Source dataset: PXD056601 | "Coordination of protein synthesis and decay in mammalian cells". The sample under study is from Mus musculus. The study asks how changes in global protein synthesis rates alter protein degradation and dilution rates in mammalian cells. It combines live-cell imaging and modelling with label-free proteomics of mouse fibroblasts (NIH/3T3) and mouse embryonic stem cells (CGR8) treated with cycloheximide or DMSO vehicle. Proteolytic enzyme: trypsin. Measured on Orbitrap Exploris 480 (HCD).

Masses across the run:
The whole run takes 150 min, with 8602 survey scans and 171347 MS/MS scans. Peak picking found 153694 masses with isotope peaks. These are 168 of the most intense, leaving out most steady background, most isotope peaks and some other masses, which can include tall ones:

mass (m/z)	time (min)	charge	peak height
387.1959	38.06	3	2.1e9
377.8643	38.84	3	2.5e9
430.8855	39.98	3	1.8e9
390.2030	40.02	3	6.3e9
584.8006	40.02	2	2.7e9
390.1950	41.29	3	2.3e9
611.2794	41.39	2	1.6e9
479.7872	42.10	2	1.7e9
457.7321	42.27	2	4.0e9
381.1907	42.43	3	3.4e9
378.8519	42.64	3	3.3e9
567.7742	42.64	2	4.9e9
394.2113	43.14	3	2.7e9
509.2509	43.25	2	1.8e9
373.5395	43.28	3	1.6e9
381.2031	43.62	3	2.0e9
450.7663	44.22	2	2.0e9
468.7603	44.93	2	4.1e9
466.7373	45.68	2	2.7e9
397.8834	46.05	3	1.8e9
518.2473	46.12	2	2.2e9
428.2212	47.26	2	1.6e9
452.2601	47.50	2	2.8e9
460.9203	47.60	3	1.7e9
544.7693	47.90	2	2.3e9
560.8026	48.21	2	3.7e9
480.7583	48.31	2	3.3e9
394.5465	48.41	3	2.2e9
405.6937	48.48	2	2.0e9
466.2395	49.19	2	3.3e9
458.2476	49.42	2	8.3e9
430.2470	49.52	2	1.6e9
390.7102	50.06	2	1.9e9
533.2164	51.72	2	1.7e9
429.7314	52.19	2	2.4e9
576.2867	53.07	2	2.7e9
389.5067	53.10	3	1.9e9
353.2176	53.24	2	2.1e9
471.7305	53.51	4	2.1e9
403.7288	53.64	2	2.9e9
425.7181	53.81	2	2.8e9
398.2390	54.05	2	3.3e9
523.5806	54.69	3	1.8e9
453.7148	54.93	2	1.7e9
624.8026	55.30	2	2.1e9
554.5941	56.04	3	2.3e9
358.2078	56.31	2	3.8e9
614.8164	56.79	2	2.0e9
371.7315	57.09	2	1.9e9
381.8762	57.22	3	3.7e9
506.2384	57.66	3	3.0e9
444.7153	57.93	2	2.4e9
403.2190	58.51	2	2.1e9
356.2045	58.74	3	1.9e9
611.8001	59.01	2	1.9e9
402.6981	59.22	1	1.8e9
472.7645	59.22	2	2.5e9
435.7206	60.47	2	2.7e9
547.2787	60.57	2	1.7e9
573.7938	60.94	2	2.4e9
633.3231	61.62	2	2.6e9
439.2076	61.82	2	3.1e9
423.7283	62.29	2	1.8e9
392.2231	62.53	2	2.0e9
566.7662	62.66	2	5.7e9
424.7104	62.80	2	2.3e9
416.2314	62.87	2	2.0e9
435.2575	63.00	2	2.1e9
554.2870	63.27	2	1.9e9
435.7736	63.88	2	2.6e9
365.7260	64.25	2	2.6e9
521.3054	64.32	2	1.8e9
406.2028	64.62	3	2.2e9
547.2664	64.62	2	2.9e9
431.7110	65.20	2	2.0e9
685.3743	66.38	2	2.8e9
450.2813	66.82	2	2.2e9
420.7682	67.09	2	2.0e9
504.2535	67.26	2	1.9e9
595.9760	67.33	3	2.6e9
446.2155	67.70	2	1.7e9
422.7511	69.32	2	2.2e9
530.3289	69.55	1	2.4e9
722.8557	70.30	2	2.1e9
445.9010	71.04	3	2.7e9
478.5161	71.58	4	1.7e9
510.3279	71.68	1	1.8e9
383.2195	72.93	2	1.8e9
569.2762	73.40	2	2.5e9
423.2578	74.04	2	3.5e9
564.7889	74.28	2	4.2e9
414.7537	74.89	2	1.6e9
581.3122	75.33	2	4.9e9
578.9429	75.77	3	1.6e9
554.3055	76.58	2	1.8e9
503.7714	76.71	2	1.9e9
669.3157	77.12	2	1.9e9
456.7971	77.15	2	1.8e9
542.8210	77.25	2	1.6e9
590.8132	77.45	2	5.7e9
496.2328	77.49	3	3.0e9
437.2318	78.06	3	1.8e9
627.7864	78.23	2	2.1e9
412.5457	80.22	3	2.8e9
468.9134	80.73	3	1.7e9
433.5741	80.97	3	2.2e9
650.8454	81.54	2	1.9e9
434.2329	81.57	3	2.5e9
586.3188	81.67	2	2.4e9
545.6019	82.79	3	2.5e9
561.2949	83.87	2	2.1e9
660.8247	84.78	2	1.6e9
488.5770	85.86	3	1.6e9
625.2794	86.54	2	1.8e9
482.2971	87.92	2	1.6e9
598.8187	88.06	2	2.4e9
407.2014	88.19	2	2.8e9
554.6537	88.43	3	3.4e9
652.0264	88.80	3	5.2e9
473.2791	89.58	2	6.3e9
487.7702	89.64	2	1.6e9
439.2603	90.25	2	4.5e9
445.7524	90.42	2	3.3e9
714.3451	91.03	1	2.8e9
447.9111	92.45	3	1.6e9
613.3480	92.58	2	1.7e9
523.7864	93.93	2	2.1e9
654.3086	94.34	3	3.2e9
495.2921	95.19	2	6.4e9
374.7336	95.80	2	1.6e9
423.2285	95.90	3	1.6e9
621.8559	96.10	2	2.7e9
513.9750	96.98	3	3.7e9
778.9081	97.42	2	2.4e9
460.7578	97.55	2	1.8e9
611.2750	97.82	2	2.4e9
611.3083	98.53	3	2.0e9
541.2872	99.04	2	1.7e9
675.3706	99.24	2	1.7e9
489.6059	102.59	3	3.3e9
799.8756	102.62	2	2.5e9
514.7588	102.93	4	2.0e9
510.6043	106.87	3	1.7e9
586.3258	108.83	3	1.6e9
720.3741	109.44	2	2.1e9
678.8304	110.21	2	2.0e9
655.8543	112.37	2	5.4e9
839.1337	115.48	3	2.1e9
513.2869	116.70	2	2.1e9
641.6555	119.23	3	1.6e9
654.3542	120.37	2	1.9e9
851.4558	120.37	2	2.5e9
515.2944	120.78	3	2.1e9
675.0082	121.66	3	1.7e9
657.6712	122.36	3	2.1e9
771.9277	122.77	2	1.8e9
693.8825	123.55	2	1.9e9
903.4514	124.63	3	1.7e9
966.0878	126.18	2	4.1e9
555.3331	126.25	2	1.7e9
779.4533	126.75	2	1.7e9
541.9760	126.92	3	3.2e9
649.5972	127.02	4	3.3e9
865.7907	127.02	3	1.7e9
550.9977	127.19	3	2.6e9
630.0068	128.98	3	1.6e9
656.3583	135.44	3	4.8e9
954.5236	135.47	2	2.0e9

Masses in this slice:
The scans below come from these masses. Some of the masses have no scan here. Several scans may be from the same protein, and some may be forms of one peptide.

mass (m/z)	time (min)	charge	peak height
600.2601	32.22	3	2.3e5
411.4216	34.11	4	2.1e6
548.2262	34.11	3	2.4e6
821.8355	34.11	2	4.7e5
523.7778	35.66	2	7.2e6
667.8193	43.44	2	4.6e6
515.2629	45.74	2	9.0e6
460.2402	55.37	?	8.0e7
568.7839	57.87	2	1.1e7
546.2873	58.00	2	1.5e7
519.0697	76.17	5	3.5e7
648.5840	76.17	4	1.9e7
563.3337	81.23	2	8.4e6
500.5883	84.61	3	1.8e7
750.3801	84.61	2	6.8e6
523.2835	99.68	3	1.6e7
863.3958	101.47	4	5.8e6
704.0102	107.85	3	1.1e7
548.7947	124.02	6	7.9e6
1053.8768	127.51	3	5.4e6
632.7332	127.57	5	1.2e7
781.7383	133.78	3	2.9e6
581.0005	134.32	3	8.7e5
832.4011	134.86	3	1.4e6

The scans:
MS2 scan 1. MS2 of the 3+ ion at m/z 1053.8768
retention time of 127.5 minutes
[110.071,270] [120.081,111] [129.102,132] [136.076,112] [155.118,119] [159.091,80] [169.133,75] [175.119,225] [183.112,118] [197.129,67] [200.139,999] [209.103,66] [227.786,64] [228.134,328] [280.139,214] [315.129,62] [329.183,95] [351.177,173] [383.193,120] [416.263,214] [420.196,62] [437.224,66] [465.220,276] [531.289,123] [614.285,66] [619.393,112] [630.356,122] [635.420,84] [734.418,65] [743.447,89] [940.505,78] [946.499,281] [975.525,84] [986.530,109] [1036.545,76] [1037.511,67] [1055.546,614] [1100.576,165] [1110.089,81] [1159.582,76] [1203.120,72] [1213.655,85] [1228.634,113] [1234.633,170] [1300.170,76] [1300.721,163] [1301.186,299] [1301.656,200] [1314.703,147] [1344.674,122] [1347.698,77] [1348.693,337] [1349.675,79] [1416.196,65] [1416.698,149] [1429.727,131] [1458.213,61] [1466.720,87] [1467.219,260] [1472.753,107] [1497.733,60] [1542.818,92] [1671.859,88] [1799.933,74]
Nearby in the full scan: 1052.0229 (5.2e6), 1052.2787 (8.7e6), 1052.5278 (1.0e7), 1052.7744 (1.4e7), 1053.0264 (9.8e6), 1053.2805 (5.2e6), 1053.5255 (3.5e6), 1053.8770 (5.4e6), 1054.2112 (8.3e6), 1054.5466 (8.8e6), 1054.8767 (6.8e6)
Interpretation: AAHANPPTLLLPVVHMLEGHDPDDLAFLR (90%)
Source protein: Mannosyl-oligosaccharide glucosidase (Mogs, Q80UM7)
Identified fragments: 946.499 -> y8 | 465.220 -> b5 | 110.071 -> H immonium | 175.119 -> y1 | 280.139 -> b3 | 351.177 -> b4 | 619.393 -> y5 | 120.081 -> F immonium | 986.530 -> b10 | 437.224 -> a5 | 734.418 -> y6 | 420.196 -> int. HANP | 1497.733 -> y13
Probably co-isolated: NITGSSPVADFSAIKELDTLNNEIVDLQR (3+), giving 228.134 -> b2 | 329.183 -> b3 | 416.263 -> y3 | 531.289 -> y4 | 630.356 -> y5 | 1213.655 -> y10 | 1314.703 -> y11 | 1429.727 -> y12 | 1542.818 -> y13 | 1671.859 -> y14

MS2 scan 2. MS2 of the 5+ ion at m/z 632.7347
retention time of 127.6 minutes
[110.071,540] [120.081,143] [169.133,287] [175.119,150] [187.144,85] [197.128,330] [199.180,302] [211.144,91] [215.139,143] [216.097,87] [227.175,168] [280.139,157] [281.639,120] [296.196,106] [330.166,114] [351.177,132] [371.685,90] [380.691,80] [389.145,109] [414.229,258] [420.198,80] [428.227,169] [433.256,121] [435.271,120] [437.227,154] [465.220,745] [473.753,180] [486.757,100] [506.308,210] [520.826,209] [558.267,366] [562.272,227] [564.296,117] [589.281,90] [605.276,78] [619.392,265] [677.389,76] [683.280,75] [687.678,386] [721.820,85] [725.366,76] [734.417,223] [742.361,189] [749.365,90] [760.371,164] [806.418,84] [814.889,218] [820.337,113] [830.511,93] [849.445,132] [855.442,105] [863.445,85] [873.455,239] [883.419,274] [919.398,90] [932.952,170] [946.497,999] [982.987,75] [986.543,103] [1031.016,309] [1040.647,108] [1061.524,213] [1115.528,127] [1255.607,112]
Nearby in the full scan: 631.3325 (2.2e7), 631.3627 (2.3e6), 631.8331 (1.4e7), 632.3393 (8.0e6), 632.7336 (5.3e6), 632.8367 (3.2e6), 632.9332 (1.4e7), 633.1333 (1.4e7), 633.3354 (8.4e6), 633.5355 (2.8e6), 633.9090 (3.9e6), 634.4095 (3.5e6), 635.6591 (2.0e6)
The same neutral mass as scan 1, at another charge and at about the same time. The peaks in common include that scan's b3, b4, b5, b10, y1, y5, y6 and y8.
Interpretation: AAHANPPTLLLPVVHMLEGHDPDDLAFLR (99%)
Source protein: Mannosyl-oligosaccharide glucosidase (Mogs, Q80UM7)
Identified fragments: 946.497 -> y8 | 465.220 -> b5 | 110.071 -> H immonium | 687.678 -> y18^3 | 197.128 -> int. PV | 1031.016 -> y18^2 | 199.180 -> int. LL-CO | 169.133 -> int. PV-CO | 883.419 -> y15^2 | 619.392 -> y5 | 873.455 -> b9 | 562.272 -> b6 | 734.417 -> y6 | 814.889 -> y14^2 | 1061.524 -> y9 | 506.308 -> y4 | 742.361 -> b8-H2O | 473.753 -> y8^2 | 932.952 -> y16^2 | 428.227 -> b9-H2O^2 | 227.175 -> int. LL | 760.371 -> b8 | 280.139 -> b3 | 437.227 -> b9^2 | 175.119 -> y1 | 120.081 -> F immonium | 215.139 -> int. TL | 351.177 -> b4 | 849.445 -> y7 | 433.256 -> int. PVVH | 281.639 -> b6^2 | 435.271 -> y3 | 564.296 -> int. PVVHM | 330.166 -> b7^2 | 1255.607 -> y11 | 296.196 -> int. PVV | 855.442 -> b9-H2O | 986.543 -> b10 | 211.144 -> int. LP | 589.281 -> y15^3 | 749.365 -> y13^2 | 371.685 -> b8-H2O^2 | 187.144 -> int. TL-CO | 380.691 -> b8^2 | 420.198 -> int. HANP | 725.366 -> y19^3

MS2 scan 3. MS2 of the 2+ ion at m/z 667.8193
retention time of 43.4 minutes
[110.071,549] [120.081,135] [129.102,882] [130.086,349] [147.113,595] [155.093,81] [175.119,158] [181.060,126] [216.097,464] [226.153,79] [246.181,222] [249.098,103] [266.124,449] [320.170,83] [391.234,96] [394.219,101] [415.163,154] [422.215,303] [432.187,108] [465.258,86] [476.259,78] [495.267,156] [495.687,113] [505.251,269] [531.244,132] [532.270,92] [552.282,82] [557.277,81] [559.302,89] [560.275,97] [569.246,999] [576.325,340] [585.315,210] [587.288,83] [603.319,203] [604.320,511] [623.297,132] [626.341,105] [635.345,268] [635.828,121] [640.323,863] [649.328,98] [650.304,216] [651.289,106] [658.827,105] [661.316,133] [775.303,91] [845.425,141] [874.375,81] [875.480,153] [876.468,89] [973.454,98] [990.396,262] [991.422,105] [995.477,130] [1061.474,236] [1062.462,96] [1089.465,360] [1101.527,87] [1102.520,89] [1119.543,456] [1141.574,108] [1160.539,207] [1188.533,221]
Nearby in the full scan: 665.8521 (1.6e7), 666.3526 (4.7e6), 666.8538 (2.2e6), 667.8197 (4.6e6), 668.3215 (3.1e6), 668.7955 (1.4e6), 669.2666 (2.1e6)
Interpretation: SQEDMNREVVK (99%)
Source protein: Zinc finger protein ZPR1 (Zpr1, Q62384)
Identified fragments: 129.102 -> y1-H2O | 147.113 -> y1 | 216.097 -> b2 | 1119.543 -> y9 | 1089.465 -> b9 | 130.086 -> y1-NH3 | 990.396 -> b8 | 246.181 -> y2 | 1188.533 -> b10 | 1160.539 -> a10 | 875.480 -> y7 | 560.275 -> y9^2 | 1102.520 -> y9-NH3 | 1101.527 -> y9-H2O

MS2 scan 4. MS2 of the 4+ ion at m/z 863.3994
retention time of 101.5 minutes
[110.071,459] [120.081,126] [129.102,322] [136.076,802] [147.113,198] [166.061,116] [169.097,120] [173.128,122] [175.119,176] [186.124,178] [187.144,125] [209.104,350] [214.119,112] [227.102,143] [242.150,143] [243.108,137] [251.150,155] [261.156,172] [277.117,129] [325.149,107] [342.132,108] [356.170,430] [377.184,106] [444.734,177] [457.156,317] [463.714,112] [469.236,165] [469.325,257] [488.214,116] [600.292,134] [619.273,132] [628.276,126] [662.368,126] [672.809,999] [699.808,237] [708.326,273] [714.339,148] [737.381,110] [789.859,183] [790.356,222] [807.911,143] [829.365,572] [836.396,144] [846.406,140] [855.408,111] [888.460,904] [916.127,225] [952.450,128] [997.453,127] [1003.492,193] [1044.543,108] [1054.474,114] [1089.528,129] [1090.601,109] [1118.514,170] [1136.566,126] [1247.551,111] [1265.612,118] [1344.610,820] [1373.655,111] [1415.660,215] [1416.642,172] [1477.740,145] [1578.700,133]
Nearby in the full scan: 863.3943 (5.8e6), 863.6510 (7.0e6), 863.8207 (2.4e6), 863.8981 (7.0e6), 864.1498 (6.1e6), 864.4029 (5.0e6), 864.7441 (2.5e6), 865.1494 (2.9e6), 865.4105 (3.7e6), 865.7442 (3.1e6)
Interpretation: AHFIMNDPAGNSYLQNVYAPEDDPEMKVER (99%)
Source protein: Zinc finger protein ZPR1 (Zpr1, Q62384)
Identified fragments: 672.809 -> y11^2 | 888.460 -> y7 | 1344.610 -> y11 | 136.076 -> Y immonium | 829.365 -> b7 | 110.071 -> H immonium | 356.170 -> b3 | 209.104 -> b2 | 457.156 -> int. PEDD | 708.326 -> y12^2 | 699.808 -> y12-NH3^2 | 790.356 -> y13^2+i | 1415.660 -> y12 | 1003.492 -> y8 | 789.859 -> y13^2 | 186.124 -> int. NV-CO | 444.734 -> y7^2 | 175.119 -> y1 | 1118.514 -> y9 | 714.339 -> b6 | 227.102 -> int. PE | 242.150 -> int. LQ | 243.108 -> int. QN | 600.292 -> b5 | 1578.700 -> y13 | 619.273 -> b12-H2O^2 | 997.453 -> b9 | 120.081 -> F immonium | 662.368 -> y5 | 628.276 -> b12^2 | 169.097 -> int. PA | 1054.474 -> b10 | 463.714 -> b8^2 | 214.119 -> int. NV | 1247.551 -> y10 | 342.132 -> int. PED | 377.184 -> int. NVY

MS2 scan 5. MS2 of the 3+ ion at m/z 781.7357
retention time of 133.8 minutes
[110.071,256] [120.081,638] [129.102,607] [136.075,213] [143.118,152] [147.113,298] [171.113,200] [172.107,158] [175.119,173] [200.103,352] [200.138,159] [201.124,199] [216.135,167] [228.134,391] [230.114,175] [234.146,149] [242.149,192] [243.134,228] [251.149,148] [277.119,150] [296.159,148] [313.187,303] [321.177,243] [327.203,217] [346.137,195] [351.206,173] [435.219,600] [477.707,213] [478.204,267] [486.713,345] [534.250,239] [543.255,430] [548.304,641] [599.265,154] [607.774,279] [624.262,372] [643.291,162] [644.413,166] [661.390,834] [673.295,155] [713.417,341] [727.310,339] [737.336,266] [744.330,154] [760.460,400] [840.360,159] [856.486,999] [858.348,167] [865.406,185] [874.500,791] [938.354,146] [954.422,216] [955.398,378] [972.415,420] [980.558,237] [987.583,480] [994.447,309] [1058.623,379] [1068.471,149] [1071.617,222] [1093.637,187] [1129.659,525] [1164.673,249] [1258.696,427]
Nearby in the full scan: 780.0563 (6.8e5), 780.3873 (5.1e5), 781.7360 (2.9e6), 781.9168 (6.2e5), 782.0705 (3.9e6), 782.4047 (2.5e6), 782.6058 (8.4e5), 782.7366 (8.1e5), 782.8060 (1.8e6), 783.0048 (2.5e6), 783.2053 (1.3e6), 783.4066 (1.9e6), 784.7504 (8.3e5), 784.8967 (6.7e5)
Interpretation: QALMDNANNLEAALNVLLNSSK (99%)
Source protein: Tudor domain-containing protein 3 (Tdrd3, Q91W18)
Identified fragments: 856.486 -> y8-H2O | 661.390 -> y6 | 874.500 -> y8 | 548.304 -> y5 | 129.102 -> y1-H2O | 435.219 -> y4 | 1129.659 -> y11 | 987.583 -> y9 | 1258.696 -> y12 | 972.415 -> b9 | 760.460 -> y7 | 228.134 -> int. NL | 1058.623 -> y10 | 955.398 -> b9-NH3 | 200.103 -> b2 | 727.310 -> b7-NH3 | 313.187 -> b3 | 147.113 -> y1 | 321.177 -> y3 | 243.134 -> int. LE | 327.203 -> int. LNV | 954.422 -> b9-H2O | 216.135 -> y2-H2O | 200.138 -> int. NL-CO | 840.360 -> b8-H2O | 172.107 -> a2 | 673.295 -> b6 | 744.330 -> b7 | 234.146 -> y2 | 1068.471 -> b10-NH3 | 296.159 -> b3-NH3
Probably co-isolated: LHDEEIQELQAQIQEQHVQIDVDVSKPDLTAALR (5+), giving 175.119 -> y1 | 251.149 -> b2 | 624.262 -> b5 | 644.413 -> y6 | 865.406 -> b7 | 994.447 -> b8 | 1071.617 -> y10

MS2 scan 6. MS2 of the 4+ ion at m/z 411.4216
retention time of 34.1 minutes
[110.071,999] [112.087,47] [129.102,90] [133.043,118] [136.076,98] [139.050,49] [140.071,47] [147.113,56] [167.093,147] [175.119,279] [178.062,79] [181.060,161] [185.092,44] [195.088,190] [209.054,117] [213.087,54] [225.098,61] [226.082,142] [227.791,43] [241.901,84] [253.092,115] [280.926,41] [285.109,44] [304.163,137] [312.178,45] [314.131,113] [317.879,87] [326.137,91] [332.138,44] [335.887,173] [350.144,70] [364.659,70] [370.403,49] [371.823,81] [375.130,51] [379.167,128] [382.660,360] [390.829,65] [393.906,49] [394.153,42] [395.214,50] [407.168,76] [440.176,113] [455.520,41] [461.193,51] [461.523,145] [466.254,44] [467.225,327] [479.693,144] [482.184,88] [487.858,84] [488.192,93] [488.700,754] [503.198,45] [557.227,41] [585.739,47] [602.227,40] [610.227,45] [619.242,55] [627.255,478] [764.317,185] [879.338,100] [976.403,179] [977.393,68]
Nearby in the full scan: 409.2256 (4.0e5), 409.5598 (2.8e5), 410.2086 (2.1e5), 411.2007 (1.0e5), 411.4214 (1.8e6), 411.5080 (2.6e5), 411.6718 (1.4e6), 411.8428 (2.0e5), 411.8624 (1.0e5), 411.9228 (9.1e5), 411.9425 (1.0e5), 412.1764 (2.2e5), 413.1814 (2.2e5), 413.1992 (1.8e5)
Interpretation: ENQTGHPDHC(cam)YER (99%)
Source protein: Tudor domain-containing protein 3 (Tdrd3, Q91W18)
Identified fragments: 110.071 -> H immonium | 488.700 -> y7^2 | 627.255 -> y4 | 382.660 -> y5^2 | 467.225 -> y3 | 175.119 -> y1 | 195.088 -> int. GH | 764.317 -> y5 | 976.403 -> y7 | 167.093 -> int. GH-CO | 479.693 -> y7-H2O^2 | 226.082 -> b2-H2O | 304.163 -> y2 | 133.043 -> C(cam) immonium | 253.092 -> int. DH | 314.131 -> y4^2 | 440.176 -> b8^2 | 879.338 -> y6 | 136.076 -> Y immonium | 326.137 -> y7^3 | 371.823 -> y8^3 | 407.168 -> precursor-NH3^4 | 350.144 -> int. HPD | 390.829 -> y9^3 | 225.098 -> int. DH-CO | 213.087 -> int. PD | 112.087 -> R-NH3 immonium | 585.739 -> y9^2 | 610.227 -> y4-NH3 | 185.092 -> int. PD-CO | 557.227 -> y8^2

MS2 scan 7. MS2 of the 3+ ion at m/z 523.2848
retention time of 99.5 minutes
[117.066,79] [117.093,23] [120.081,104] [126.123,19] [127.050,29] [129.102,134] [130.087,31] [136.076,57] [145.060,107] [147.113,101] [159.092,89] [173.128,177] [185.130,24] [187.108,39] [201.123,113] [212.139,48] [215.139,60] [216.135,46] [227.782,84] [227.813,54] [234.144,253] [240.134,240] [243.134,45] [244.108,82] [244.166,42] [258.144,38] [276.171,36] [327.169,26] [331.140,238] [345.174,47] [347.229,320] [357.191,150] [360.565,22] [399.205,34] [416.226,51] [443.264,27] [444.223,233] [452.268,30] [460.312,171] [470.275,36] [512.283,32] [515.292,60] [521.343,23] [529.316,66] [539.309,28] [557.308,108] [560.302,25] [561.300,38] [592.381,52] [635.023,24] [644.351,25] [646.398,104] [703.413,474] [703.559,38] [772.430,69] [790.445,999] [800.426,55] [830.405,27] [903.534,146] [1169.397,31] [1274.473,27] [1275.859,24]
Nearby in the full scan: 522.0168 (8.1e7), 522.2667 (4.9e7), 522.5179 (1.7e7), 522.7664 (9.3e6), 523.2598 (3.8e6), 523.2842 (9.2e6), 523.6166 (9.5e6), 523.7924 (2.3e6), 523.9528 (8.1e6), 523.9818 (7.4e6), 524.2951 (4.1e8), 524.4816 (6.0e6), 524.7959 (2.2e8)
Interpretation: MIHEGPLTWRISK (98%)
Source protein: Rho guanine nucleotide exchange factor 11 (Arhgef11, Q68FM7)
Identified fragments: 790.445 -> y6 | 347.229 -> y3 | 234.144 -> y2 | 903.534 -> y7 | 129.102 -> y1-H2O | 147.113 -> y1 | 159.092 -> W immonium | 529.316 -> y9^2 | 216.135 -> y2-H2O | 130.087 -> y1-NH3 | 452.268 -> y7^2 | 443.264 -> y7-H2O^2

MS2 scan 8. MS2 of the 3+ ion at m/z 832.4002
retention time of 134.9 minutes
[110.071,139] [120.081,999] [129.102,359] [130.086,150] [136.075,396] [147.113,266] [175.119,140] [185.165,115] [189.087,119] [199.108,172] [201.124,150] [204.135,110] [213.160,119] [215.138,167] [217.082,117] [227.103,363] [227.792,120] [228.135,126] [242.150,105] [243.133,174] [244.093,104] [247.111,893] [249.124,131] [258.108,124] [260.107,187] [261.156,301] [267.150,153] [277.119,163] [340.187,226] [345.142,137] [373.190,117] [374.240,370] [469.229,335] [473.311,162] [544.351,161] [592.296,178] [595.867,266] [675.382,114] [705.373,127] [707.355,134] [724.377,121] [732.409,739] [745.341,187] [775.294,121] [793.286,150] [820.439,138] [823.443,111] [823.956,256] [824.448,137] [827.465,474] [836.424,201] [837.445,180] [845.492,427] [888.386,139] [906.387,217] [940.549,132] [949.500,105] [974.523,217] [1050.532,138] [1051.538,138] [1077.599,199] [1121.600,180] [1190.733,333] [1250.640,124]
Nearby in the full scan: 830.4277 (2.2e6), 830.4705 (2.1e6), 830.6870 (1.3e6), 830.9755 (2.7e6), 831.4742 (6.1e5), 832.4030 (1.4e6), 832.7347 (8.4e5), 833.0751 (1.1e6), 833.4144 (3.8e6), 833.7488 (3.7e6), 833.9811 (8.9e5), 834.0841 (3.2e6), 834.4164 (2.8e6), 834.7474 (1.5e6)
Interpretation: SETC(cam)SVEIPELEFELGMAVLGGK (90%)
Source protein: Zinc finger protein ZPR1 (Zpr1, Q62384)
Identified fragments: 120.081 -> F immonium | 732.409 -> y8 | 845.492 -> y9 | 374.240 -> y4 | 129.102 -> y1-H2O | 469.229 -> int. EIPE | 261.156 -> y3 | 147.113 -> y1 | 340.187 -> int. EIP | 906.387 -> b8 | 974.523 -> y10 | 745.341 -> int. PELEFE | 260.107 -> int. GMA | 1121.600 -> y11 | 473.311 -> y5 | 544.351 -> y6 | 130.086 -> y1-NH3 | 888.386 -> b8-H2O | 228.135 -> int. LGG | 1250.640 -> y12 | 775.294 -> b7-H2O | 189.087 -> a2 | 217.082 -> b2 | 373.190 -> int. LGMA | 675.382 -> y7 | 204.135 -> y2

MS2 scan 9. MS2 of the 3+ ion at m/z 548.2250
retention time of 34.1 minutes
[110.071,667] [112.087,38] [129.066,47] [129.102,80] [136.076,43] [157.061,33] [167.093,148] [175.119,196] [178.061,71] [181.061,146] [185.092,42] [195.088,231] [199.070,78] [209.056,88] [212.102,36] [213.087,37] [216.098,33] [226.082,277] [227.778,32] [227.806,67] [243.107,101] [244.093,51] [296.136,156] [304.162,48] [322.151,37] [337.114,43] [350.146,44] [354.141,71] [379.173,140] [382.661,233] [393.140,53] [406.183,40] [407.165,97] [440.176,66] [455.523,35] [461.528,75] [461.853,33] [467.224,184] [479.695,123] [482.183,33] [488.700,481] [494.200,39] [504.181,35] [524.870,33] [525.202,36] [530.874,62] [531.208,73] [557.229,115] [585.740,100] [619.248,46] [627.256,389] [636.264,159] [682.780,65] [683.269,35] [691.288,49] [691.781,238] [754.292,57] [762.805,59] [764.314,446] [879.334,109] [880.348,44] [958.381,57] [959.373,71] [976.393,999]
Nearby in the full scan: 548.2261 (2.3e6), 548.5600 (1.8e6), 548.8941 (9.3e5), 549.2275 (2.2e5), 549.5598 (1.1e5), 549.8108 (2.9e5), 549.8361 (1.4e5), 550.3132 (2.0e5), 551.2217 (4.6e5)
The same neutral mass as scan 6, at another charge and at about the same time. Shared peaks include scan 6's y4, y5, y5^2, y6, y7, y7^2, y8^2 and y9^2.
Interpretation: ENQTGHPDHC(cam)YER (99%)
Source protein: Tudor domain-containing protein 3 (Tdrd3, Q91W18)
Identified fragments: 976.393 -> y7 | 110.071 -> H immonium | 488.700 -> y7^2 | 764.314 -> y5 | 627.256 -> y4 | 226.082 -> b2-H2O | 691.781 -> y11-NH3^2 | 382.661 -> y5^2 | 195.088 -> int. GH | 175.119 -> y1 | 467.224 -> y3 | 636.264 -> y10^2 | 296.136 -> int. TGH | 167.093 -> int. GH-CO | 479.695 -> y7-H2O^2 | 557.229 -> y8^2 | 879.334 -> y6 | 243.107 -> int. NQ | 585.740 -> y9^2 | 407.165 -> int. GHPD | 959.373 -> y7-NH3 | 354.141 -> b3-H2O | 958.381 -> y7-H2O | 244.093 -> b2 | 691.288 -> y11-H2O^2 | 304.162 -> y2 | 350.146 -> int. HPD | 136.076 -> Y immonium | 185.092 -> int. PD-CO | 112.087 -> R-NH3 immonium | 213.087 -> int. PD | 216.098 -> a2

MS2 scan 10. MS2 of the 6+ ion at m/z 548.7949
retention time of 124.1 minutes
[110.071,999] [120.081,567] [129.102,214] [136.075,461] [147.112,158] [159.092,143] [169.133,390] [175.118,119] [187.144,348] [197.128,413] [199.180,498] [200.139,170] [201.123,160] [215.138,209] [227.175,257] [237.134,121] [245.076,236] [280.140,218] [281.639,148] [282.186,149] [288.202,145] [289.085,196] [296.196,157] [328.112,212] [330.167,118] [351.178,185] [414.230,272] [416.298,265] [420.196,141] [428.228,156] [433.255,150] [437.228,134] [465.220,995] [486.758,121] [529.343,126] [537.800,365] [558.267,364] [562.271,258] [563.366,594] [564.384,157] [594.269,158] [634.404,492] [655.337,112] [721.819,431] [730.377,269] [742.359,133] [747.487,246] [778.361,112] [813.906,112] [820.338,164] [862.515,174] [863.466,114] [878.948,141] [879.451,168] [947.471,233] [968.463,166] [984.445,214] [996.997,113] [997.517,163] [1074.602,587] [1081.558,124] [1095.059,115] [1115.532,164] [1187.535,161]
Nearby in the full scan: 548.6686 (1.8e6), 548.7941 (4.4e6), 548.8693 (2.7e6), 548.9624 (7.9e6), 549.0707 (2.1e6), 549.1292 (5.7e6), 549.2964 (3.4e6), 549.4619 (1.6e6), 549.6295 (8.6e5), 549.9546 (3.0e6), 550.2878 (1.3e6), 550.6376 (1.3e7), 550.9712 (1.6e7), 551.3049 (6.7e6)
Relative to scan 2, this peptide measures about 128.09 Da heavier. The peaks in common include that scan's b3, b4, b5, b6, b6^2, b7^2 and b9^2. Shifted by that mass: that scan's y3 to 563.366 (y4 here), y4 to 634.404 (y5 here), y5 to 747.487 (y6 here), y6 to 862.515 (y7 here), y8 to 1074.602 (y9 here).
Interpretation: AAHANPPTLLLPVVHMLEGHDPDDLAFLRK (99%)
Source protein: Mannosyl-oligosaccharide glucosidase (Mogs, Q80UM7)
Identified fragments: 110.071 -> H immonium | 465.220 -> b5 | 563.366 -> y4 | 1074.602 -> y9 | 120.081 -> F immonium | 199.180 -> int. LL-CO | 634.404 -> y5 | 197.128 -> int. PV | 169.133 -> int. PV-CO | 537.800 -> y9^2 | 187.144 -> int. TL-CO | 730.377 -> y19^3 | 416.298 -> y3 | 562.271 -> b6 | 227.175 -> int. LL | 747.487 -> y6 | 947.471 -> y16^2 | 280.140 -> b3 | 129.102 -> y1-H2O | 328.112 -> int. DPD | 215.138 -> int. TL | 351.178 -> b4 | 862.515 -> y7 | 200.139 -> y3-NH3^2 | 879.451 -> y15^2+i | 147.112 -> y1 | 296.196 -> int. PVV | 428.228 -> b9-H2O^2 | 433.255 -> int. PVVH | 282.186 -> y4^2 | 281.639 -> b6^2 | 420.196 -> int. HANP | 878.948 -> y15^2 | 437.228 -> b9^2 | 742.359 -> b8-H2O | 237.134 -> int. VH | 330.167 -> b7^2 | 1095.059 -> y19^2 | 996.997 -> y17^2 | 655.337 -> y11-NH3^2

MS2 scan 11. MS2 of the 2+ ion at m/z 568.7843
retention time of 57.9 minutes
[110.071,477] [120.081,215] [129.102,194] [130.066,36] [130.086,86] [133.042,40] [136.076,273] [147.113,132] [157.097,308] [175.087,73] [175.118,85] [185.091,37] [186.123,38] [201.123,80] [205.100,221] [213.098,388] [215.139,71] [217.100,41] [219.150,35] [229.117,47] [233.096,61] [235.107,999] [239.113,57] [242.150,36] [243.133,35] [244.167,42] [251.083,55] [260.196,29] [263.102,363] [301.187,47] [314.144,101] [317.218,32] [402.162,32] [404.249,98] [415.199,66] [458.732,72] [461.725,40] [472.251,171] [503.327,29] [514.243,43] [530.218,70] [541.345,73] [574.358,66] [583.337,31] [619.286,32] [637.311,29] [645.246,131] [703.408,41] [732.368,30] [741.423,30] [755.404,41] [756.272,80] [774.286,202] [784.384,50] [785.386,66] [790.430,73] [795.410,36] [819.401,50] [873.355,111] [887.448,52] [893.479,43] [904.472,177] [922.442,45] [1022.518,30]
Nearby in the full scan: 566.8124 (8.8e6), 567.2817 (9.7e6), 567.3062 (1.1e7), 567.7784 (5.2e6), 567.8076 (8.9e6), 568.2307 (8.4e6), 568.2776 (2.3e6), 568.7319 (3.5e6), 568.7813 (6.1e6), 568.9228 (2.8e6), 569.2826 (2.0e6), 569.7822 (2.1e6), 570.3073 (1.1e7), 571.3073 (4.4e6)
Interpretation: TMNSEAVSGLK (99%)
Source protein: Tudor domain-containing protein 3 (Tdrd3, Q91W18)
Identified fragments: 205.100 -> a2 | 129.102 -> y1-H2O | 904.472 -> y9 | 147.113 -> y1 | 404.249 -> y4 | 130.086 -> y1-NH3 | 790.430 -> y8 | 574.358 -> y6 | 233.096 -> b2 | 887.448 -> y9-NH3 | 703.408 -> y7 | 317.218 -> y3 | 260.196 -> y2 | 503.327 -> y5
Probably co-isolated: DFVEDDTTHG (2+), giving 213.098 -> y2 | 263.102 -> b2 | 314.144 -> y3 | 530.218 -> y5 | 645.246 -> y6 | 774.286 -> y7 | 873.355 -> y8

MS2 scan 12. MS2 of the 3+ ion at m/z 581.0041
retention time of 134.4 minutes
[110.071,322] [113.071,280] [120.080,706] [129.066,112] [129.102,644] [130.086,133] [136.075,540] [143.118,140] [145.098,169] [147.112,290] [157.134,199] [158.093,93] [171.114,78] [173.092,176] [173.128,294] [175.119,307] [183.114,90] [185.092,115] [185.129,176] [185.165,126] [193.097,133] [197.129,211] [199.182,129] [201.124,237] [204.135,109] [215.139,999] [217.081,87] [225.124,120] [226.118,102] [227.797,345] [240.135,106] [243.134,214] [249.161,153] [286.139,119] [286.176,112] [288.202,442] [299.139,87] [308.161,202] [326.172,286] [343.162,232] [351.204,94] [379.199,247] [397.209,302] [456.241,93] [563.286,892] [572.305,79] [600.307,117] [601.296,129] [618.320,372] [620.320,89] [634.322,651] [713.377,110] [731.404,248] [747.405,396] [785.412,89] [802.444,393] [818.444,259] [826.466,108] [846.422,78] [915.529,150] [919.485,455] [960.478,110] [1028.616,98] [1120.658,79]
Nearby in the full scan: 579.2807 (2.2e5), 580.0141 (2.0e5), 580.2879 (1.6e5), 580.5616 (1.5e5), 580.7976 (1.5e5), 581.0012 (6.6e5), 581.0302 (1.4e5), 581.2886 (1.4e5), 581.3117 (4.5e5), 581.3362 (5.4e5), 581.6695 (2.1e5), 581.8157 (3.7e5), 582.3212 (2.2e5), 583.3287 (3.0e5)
Interpretation: GSINDIILIALNTDLR (90%)
Source protein: Tudor domain-containing protein 3 (Tdrd3, Q91W18)
Identified fragments: 288.202 -> y2 | 802.444 -> y7 | 618.320 -> y5 | 175.119 -> y1 | 731.404 -> y6 | 915.529 -> y8 | 601.296 -> y5-NH3 | 600.307 -> b6 | 713.377 -> b7 | 826.466 -> b8 | 240.135 -> b3-H2O | 1028.616 -> y9 | 158.093 -> y1-NH3 | 785.412 -> y7-NH3 | 572.305 -> a6
Probably co-isolated: EITALAPSTMK (2+), giving 147.112 -> y1 | 243.134 -> b2 | 379.199 -> y3 | 563.286 -> y5 | 634.322 -> y6 | 747.405 -> y7 | 818.444 -> y8

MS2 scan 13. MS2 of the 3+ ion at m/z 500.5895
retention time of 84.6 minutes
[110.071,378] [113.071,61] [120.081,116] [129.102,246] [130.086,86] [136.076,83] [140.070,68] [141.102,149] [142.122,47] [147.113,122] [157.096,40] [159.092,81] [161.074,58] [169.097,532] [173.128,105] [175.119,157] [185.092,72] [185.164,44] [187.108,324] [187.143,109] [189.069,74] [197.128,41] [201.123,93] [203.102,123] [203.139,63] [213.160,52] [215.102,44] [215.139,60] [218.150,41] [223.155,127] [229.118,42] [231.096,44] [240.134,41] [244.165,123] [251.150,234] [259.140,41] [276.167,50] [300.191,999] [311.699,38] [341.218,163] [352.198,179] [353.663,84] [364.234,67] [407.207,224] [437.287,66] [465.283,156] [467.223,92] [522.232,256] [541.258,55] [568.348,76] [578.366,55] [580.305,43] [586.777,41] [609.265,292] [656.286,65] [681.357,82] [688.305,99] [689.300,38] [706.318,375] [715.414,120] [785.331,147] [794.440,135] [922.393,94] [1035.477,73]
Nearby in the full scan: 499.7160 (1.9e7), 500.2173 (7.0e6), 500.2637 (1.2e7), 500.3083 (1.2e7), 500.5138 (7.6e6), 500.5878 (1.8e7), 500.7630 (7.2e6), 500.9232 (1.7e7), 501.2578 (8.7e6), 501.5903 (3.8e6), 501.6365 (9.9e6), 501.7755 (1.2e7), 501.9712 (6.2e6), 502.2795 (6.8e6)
Interpretation: ITLHITDPSDMTR (99%)
Source protein: Zinc finger protein ZPR1 (Zpr1, Q62384)
Identified fragments: 110.071 -> H immonium | 706.318 -> y6 | 609.265 -> y5 | 522.232 -> y4 | 407.207 -> y3 | 352.198 -> int. TLH | 175.119 -> y1 | 465.283 -> b4 | 794.440 -> b7 | 187.143 -> a2 | 688.305 -> y6-H2O | 922.393 -> y8 | 467.223 -> int. HITD | 353.663 -> y6^2 | 1035.477 -> y9 | 364.234 -> int. LHI | 437.287 -> a4 | 215.139 -> b2 | 578.366 -> b5 | 276.167 -> y2 | 259.140 -> y2-NH3 | 197.128 -> b2-H2O | 586.777 -> y10^2

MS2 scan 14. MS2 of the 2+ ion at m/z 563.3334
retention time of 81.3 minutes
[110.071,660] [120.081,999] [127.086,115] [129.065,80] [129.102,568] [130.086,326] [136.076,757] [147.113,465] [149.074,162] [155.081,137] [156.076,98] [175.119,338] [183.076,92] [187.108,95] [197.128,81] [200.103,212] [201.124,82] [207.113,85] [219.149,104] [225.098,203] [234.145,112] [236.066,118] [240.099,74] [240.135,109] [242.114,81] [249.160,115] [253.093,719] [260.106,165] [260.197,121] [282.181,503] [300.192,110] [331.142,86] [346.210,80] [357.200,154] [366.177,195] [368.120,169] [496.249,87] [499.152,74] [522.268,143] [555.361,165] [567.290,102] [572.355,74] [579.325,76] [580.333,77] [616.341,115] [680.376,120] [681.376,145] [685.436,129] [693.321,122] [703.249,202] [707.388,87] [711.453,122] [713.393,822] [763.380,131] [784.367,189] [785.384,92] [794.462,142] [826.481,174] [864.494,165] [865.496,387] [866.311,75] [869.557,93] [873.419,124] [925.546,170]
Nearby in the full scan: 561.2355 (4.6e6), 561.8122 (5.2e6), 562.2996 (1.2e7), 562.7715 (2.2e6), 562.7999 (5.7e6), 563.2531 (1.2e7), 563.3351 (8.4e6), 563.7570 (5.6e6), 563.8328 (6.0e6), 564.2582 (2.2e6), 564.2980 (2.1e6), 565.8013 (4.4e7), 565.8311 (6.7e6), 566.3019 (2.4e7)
Interpretation: VSLLPGGGVGAAK (99%)
Source protein: Rho guanine nucleotide exchange factor 11 (Arhgef11, Q68FM7)
Identified fragments: 713.393 -> y9 | 129.102 -> y1-H2O | 282.181 -> b3-H2O | 147.113 -> y1 | 130.086 -> y1-NH3 | 200.103 -> int. GAA | 826.481 -> y10 | 357.200 -> y9^2 | 616.341 -> y8 | 300.192 -> b3 | 187.108 -> b2 | 201.124 -> y2-NH3 | 346.210 -> y4

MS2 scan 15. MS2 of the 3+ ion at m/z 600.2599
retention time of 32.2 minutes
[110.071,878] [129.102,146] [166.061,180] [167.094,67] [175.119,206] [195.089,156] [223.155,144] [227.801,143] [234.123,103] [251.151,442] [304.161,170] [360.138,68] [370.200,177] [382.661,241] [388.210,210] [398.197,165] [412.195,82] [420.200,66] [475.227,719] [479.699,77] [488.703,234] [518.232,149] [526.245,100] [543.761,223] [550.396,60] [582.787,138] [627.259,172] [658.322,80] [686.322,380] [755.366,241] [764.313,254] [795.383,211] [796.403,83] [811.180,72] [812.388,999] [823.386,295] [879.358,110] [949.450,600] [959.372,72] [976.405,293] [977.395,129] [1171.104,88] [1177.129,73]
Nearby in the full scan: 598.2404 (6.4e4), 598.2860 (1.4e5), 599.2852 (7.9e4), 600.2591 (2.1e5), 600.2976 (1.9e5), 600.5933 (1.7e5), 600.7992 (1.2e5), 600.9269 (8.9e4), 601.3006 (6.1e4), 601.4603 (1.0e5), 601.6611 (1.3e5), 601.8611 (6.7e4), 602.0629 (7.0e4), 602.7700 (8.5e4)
Compared with scan 6, the neutral mass is about 156.10 Da heavier. The peaks in common include scan 6's y1, y2, y4, y5, y5^2, y6, y7 and y7^2. Shifted by that mass, divided by the ion's charge: that scan's b8^2 to 518.232 (b9^2 here).
Interpretation: RENQTGHPDHC(cam)YER (99%)
Source protein: Tudor domain-containing protein 3 (Tdrd3, Q91W18)
Identified fragments: 110.071 -> H immonium | 686.322 -> b6 | 823.386 -> b7 | 976.405 -> y7 | 764.313 -> y5 | 382.661 -> y5^2 | 488.703 -> y7^2 | 795.383 -> a7 | 175.119 -> y1 | 627.259 -> y4 | 304.161 -> y2 | 518.232 -> b9^2 | 879.358 -> y6 | 412.195 -> b7^2 | 479.699 -> y7-H2O^2 | 959.372 -> y7-NH3

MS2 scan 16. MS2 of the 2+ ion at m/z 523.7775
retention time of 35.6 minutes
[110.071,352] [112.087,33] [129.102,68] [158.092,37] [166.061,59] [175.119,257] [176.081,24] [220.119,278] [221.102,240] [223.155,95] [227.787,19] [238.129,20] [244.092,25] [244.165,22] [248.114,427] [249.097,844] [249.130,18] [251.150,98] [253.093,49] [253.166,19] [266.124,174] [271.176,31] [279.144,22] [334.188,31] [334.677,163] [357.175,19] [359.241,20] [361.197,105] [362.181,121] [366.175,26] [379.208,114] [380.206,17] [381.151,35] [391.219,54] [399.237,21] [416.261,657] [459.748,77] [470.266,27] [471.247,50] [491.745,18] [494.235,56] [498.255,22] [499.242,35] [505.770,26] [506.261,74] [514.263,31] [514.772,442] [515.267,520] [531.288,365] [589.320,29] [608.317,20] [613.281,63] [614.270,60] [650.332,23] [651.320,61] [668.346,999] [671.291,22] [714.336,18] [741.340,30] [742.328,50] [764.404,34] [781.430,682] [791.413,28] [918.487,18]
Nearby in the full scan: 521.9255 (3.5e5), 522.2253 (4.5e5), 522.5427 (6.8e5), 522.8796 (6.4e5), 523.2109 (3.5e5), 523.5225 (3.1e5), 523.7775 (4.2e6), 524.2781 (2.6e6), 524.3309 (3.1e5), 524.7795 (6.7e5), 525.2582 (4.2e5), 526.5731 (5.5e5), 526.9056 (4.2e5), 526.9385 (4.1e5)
Interpretation: QHIHDGALR (99%)
Source protein: Mannosyl-oligosaccharide glucosidase (Mogs, Q80UM7)
Identified fragments: 668.346 -> y6 | 249.097 -> b2-NH3 | 781.430 -> y7 | 416.261 -> y4 | 515.267 -> precursor-NH3^2 | 514.772 -> precursor-H2O^2 | 248.114 -> b2-H2O | 531.288 -> y5 | 110.071 -> H immonium | 175.119 -> y1 | 266.124 -> b2 | 334.677 -> y6^2 | 362.181 -> b3-NH3 | 379.208 -> b3 | 361.197 -> b3-H2O | 251.150 -> int. HI | 223.155 -> int. HI-CO | 459.748 -> y8^2 | 613.281 -> b5-H2O | 651.320 -> y6-NH3 | 614.270 -> b5-NH3 | 391.219 -> y7^2 | 742.328 -> b7-NH3 | 253.093 -> int. HD | 158.092 -> y1-NH3 | 381.151 -> int. HDGA | 499.242 -> b4-NH3 | 764.404 -> y7-NH3 | 112.087 -> R-NH3 immonium | 271.176 -> y2-NH3 | 514.263 -> y5-NH3 | 741.340 -> b7-H2O | 366.175 -> int. IHD | 244.092 -> int. DGA | 650.332 -> y6-H2O | 498.255 -> b4-H2O | 671.291 -> b6-NH3 | 399.237 -> y4-NH3 | 359.241 -> y3 | 238.129 -> a2 | 357.175 -> int. DGAL | 918.487 -> y8

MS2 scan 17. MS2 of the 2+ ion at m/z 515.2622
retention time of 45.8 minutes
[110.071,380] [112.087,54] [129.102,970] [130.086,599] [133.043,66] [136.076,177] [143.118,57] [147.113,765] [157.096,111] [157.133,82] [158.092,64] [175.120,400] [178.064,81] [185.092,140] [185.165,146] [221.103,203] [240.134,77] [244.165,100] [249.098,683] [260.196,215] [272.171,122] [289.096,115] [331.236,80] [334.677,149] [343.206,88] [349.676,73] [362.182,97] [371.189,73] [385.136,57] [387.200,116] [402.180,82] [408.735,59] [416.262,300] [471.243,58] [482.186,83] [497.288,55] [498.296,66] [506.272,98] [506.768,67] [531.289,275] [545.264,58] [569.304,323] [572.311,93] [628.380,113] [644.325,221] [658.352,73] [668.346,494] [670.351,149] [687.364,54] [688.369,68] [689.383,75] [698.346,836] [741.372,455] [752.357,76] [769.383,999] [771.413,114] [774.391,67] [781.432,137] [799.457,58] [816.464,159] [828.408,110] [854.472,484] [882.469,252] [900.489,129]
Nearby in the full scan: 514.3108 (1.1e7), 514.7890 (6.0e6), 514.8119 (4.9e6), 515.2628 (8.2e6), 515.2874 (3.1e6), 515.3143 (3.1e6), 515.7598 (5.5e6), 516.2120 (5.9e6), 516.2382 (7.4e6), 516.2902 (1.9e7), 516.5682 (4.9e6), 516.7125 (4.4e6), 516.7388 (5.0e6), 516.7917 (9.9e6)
Relative to scan 16, this peptide measures about 17.03 Da lighter. Shared peaks include that scan's y1, y4, y5, y6, y6^2 and y7. Moved by the same mass: that scan's b2 to 249.098, b3 to 362.182.
Interpretation: (pyro)-QHIHDGALR (99%)
Source protein: Mannosyl-oligosaccharide glucosidase (Mogs, Q80UM7)
Identified fragments: 249.098 -> b2 | 668.346 -> y6 | 175.120 -> y1 | 110.071 -> H immonium | 416.262 -> y4 | 531.289 -> y5 | 221.103 -> a2 | 334.677 -> y6^2 | 781.432 -> y7 | 362.182 -> b3 | 158.092 -> y1-NH3 | 112.087 -> R-NH3 immonium
Probably co-isolated: RVSPEEAIK (2+), giving 147.113 -> y1 | 260.196 -> y2 | 331.236 -> y3 | 343.206 -> b3 | 569.304 -> b5 | 698.346 -> b6 | 769.383 -> b7 | 882.469 -> b8

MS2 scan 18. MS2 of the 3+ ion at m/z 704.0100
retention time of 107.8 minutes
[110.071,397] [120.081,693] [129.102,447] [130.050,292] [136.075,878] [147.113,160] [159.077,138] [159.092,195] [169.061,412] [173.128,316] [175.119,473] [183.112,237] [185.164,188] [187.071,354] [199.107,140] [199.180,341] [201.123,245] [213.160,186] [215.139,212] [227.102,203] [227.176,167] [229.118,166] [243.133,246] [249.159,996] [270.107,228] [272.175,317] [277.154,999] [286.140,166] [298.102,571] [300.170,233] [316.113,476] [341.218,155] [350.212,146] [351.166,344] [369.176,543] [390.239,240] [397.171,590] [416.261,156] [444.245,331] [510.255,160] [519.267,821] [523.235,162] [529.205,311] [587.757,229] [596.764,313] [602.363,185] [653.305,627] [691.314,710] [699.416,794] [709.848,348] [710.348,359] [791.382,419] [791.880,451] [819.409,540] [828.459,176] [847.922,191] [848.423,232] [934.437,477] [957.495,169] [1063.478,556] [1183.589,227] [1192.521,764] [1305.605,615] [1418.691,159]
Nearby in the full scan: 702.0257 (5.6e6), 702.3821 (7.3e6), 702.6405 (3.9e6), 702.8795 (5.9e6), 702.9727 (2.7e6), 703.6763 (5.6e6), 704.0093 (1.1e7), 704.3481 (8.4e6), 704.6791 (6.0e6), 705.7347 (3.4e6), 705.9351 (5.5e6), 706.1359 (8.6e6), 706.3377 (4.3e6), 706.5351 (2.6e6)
Interpretation: WIVPGGGMEPEEEPSVAAVR (90%)
Source protein: Small ribosomal subunit protein eS10 (Gm49804, A0A3B2W864)
Identified fragments: 699.416 -> y7 | 175.119 -> y1 | 272.175 -> a2 | 300.170 -> b2 | 1183.589 -> y11 | 159.092 -> W immonium | 602.363 -> y6 | 828.459 -> y8 | 957.495 -> y9 | 416.261 -> y4 | 350.212 -> y7^2

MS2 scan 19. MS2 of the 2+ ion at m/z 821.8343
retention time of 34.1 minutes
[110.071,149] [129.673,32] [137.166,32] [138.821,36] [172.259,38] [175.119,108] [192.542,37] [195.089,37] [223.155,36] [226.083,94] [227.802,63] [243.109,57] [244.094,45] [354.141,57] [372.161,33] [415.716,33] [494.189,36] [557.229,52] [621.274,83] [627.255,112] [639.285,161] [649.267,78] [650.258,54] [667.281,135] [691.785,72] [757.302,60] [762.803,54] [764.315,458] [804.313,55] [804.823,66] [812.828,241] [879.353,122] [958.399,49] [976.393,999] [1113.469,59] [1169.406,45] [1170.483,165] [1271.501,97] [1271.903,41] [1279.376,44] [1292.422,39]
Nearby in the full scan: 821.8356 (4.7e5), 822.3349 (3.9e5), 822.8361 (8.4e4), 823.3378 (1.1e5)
Same neutral mass as scan 9, in a different charge state and at about the same time. The peaks in common include scan 9's b2, y1, y4, y5, y7 and y8^2.
Interpretation: ENQTGHPDHC(cam)YER (99%)
Source protein: Tudor domain-containing protein 3 (Tdrd3, Q91W18)
Identified fragments: 976.393 -> y7 | 764.315 -> y5 | 812.828 -> precursor-H2O^2 | 1170.483 -> y9 | 639.285 -> a6 | 110.071 -> H immonium | 667.281 -> b6 | 879.353 -> b8 | 627.255 -> y4 | 175.119 -> y1 | 1271.501 -> y10 | 226.083 -> b2-H2O | 649.267 -> b6-H2O | 691.785 -> y11-NH3^2 | 757.302 -> y12^2 | 1113.469 -> y8 | 354.141 -> b3-H2O | 243.109 -> int. NQ | 650.258 -> b6-NH3 | 557.229 -> y8^2 | 958.399 -> y7-H2O | 244.094 -> b2 | 195.089 -> int. GH

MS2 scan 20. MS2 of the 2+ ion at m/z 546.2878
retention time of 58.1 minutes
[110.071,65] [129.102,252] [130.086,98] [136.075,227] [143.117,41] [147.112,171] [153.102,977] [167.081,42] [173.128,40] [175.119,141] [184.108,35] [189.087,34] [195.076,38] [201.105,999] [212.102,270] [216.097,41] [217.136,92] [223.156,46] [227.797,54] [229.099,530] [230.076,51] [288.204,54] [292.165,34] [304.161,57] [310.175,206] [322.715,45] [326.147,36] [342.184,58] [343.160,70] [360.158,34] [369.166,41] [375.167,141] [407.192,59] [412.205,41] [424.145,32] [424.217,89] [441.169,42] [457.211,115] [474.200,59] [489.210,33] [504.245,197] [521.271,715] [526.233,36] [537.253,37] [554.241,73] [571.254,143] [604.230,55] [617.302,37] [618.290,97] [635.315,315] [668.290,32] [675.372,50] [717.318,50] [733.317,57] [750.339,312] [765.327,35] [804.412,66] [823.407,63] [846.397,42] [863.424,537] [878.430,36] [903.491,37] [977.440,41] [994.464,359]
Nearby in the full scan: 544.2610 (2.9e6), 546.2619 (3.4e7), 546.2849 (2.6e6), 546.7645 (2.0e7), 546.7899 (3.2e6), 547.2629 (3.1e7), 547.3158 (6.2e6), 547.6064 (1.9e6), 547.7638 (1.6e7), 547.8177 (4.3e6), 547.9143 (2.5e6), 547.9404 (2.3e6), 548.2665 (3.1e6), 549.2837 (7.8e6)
Interpretation: STVENSVLSR (90%)
Source protein: Tudor domain-containing protein 3 (Tdrd3, Q91W18)
Identified fragments: 175.119 -> y1 | 804.412 -> y7 | 675.372 -> y6 | 903.491 -> y8 | 189.087 -> b2

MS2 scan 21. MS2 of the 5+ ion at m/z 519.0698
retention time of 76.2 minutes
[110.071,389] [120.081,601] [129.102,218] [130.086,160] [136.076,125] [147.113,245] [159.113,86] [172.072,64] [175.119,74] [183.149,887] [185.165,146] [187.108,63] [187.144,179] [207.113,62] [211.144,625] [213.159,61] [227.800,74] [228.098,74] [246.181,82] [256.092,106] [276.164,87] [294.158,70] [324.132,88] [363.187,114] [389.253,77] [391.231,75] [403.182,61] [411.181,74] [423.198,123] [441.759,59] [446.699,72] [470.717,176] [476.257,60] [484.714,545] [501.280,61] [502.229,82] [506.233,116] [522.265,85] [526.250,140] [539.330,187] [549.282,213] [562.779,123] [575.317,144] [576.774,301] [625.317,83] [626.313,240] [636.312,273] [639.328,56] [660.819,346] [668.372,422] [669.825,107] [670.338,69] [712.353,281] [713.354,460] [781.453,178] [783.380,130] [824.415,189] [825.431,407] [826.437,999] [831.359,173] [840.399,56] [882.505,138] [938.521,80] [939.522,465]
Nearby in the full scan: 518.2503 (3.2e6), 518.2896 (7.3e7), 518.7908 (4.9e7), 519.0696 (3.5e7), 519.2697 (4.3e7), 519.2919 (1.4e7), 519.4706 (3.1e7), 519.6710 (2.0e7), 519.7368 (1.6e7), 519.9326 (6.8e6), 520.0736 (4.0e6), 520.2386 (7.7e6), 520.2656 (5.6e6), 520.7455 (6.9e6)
Interpretation: FSTHESAAHAIVSVNGTTIEGHVVK (90%)
Source protein: Nucleolysin TIAR (Tial1, P70318)
Identified fragments: 120.081 -> F immonium | 484.714 -> b9^2 | 668.372 -> y6 | 110.071 -> H immonium | 660.819 -> b13-H2O^2 | 576.774 -> b11^2 | 147.113 -> y1 | 626.313 -> b12^2 | 129.102 -> y1-H2O | 539.330 -> y5 | 781.453 -> y7 | 831.359 -> b8 | 130.086 -> y1-NH3 | 882.505 -> y8 | 423.198 -> int. EGHV | 669.825 -> b13^2 | 324.132 -> int. EGH | 246.181 -> y2 | 391.231 -> y7^2 | 294.158 -> int. GHV | 207.113 -> a2 | 441.759 -> y8^2

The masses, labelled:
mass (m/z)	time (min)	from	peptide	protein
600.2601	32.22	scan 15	RENQTGHPDHC(cam)YER	Tdrd3
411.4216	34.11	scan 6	ENQTGHPDHC(cam)YER	Tdrd3
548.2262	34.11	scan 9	ENQTGHPDHC(cam)YER	Tdrd3
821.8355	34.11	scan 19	ENQTGHPDHC(cam)YER	Tdrd3
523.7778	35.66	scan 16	QHIHDGALR	Mogs
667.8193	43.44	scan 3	SQEDMNREVVK	Zpr1
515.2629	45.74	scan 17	(pyro)-QHIHDGALR	Mogs
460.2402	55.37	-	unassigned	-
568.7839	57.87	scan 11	TMNSEAVSGLK	Tdrd3
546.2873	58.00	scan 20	STVENSVLSR	Tdrd3
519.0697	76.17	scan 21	FSTHESAAHAIVSVNGTTIEGHVVK	Tial1
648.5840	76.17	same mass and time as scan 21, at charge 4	FSTHESAAHAIVSVNGTTIEGHVVK	Tial1
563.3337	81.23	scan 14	VSLLPGGGVGAAK	Arhgef11
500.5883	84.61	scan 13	ITLHITDPSDMTR	Zpr1
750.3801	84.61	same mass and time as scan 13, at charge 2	ITLHITDPSDMTR	Zpr1
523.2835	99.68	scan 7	MIHEGPLTWRISK	Arhgef11
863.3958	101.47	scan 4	AHFIMNDPAGNSYLQNVYAPEDDPEMKVER	Zpr1
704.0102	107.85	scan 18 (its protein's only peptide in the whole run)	WIVPGGGMEPEEEPSVAAVR	Small ribosomal subunit protein eS10 (A0A3B2W864) (rests on one peptide)
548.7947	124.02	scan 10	AAHANPPTLLLPVVHMLEGHDPDDLAFLRK	Mogs
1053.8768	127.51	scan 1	AAHANPPTLLLPVVHMLEGHDPDDLAFLR	Mogs
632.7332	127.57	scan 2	AAHANPPTLLLPVVHMLEGHDPDDLAFLR	Mogs
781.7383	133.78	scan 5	QALMDNANNLEAALNVLLNSSK	Tdrd3
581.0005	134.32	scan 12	GSINDIILIALNTDLR	Tdrd3
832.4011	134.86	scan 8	SETC(cam)SVEIPELEFELGMAVLGGK	Zpr1

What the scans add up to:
- Scans 1, 2, 10, 16 and 17: 3 peptides of Mannosyl-oligosaccharide glucosidase (Mogs, Q80UM7). These scans cover residues 158-166 and 504-533 of its 834 residues.
- Scans 3, 4, 8 and 13: 4 peptides of Zinc finger protein ZPR1 (Zpr1, Q62384). These scans cover residues 109-119, 311-323, 328-350 and 401-430 of its 459 residues.
- Scans 5, 6, 9, 11, 12, 15, 19 and 20: 6 peptides of Tudor domain-containing protein 3 (Tdrd3, Q91W18). These scans cover residues 31-46, 307-328, 438-447, 536-549 and 553-563 of its 743 residues.
- Scans 7 and 14: 2 peptides of Rho guanine nucleotide exchange factor 11 (Arhgef11, Q68FM7). These scans cover residues 996-1008 and 1352-1364 of its 1552 residues.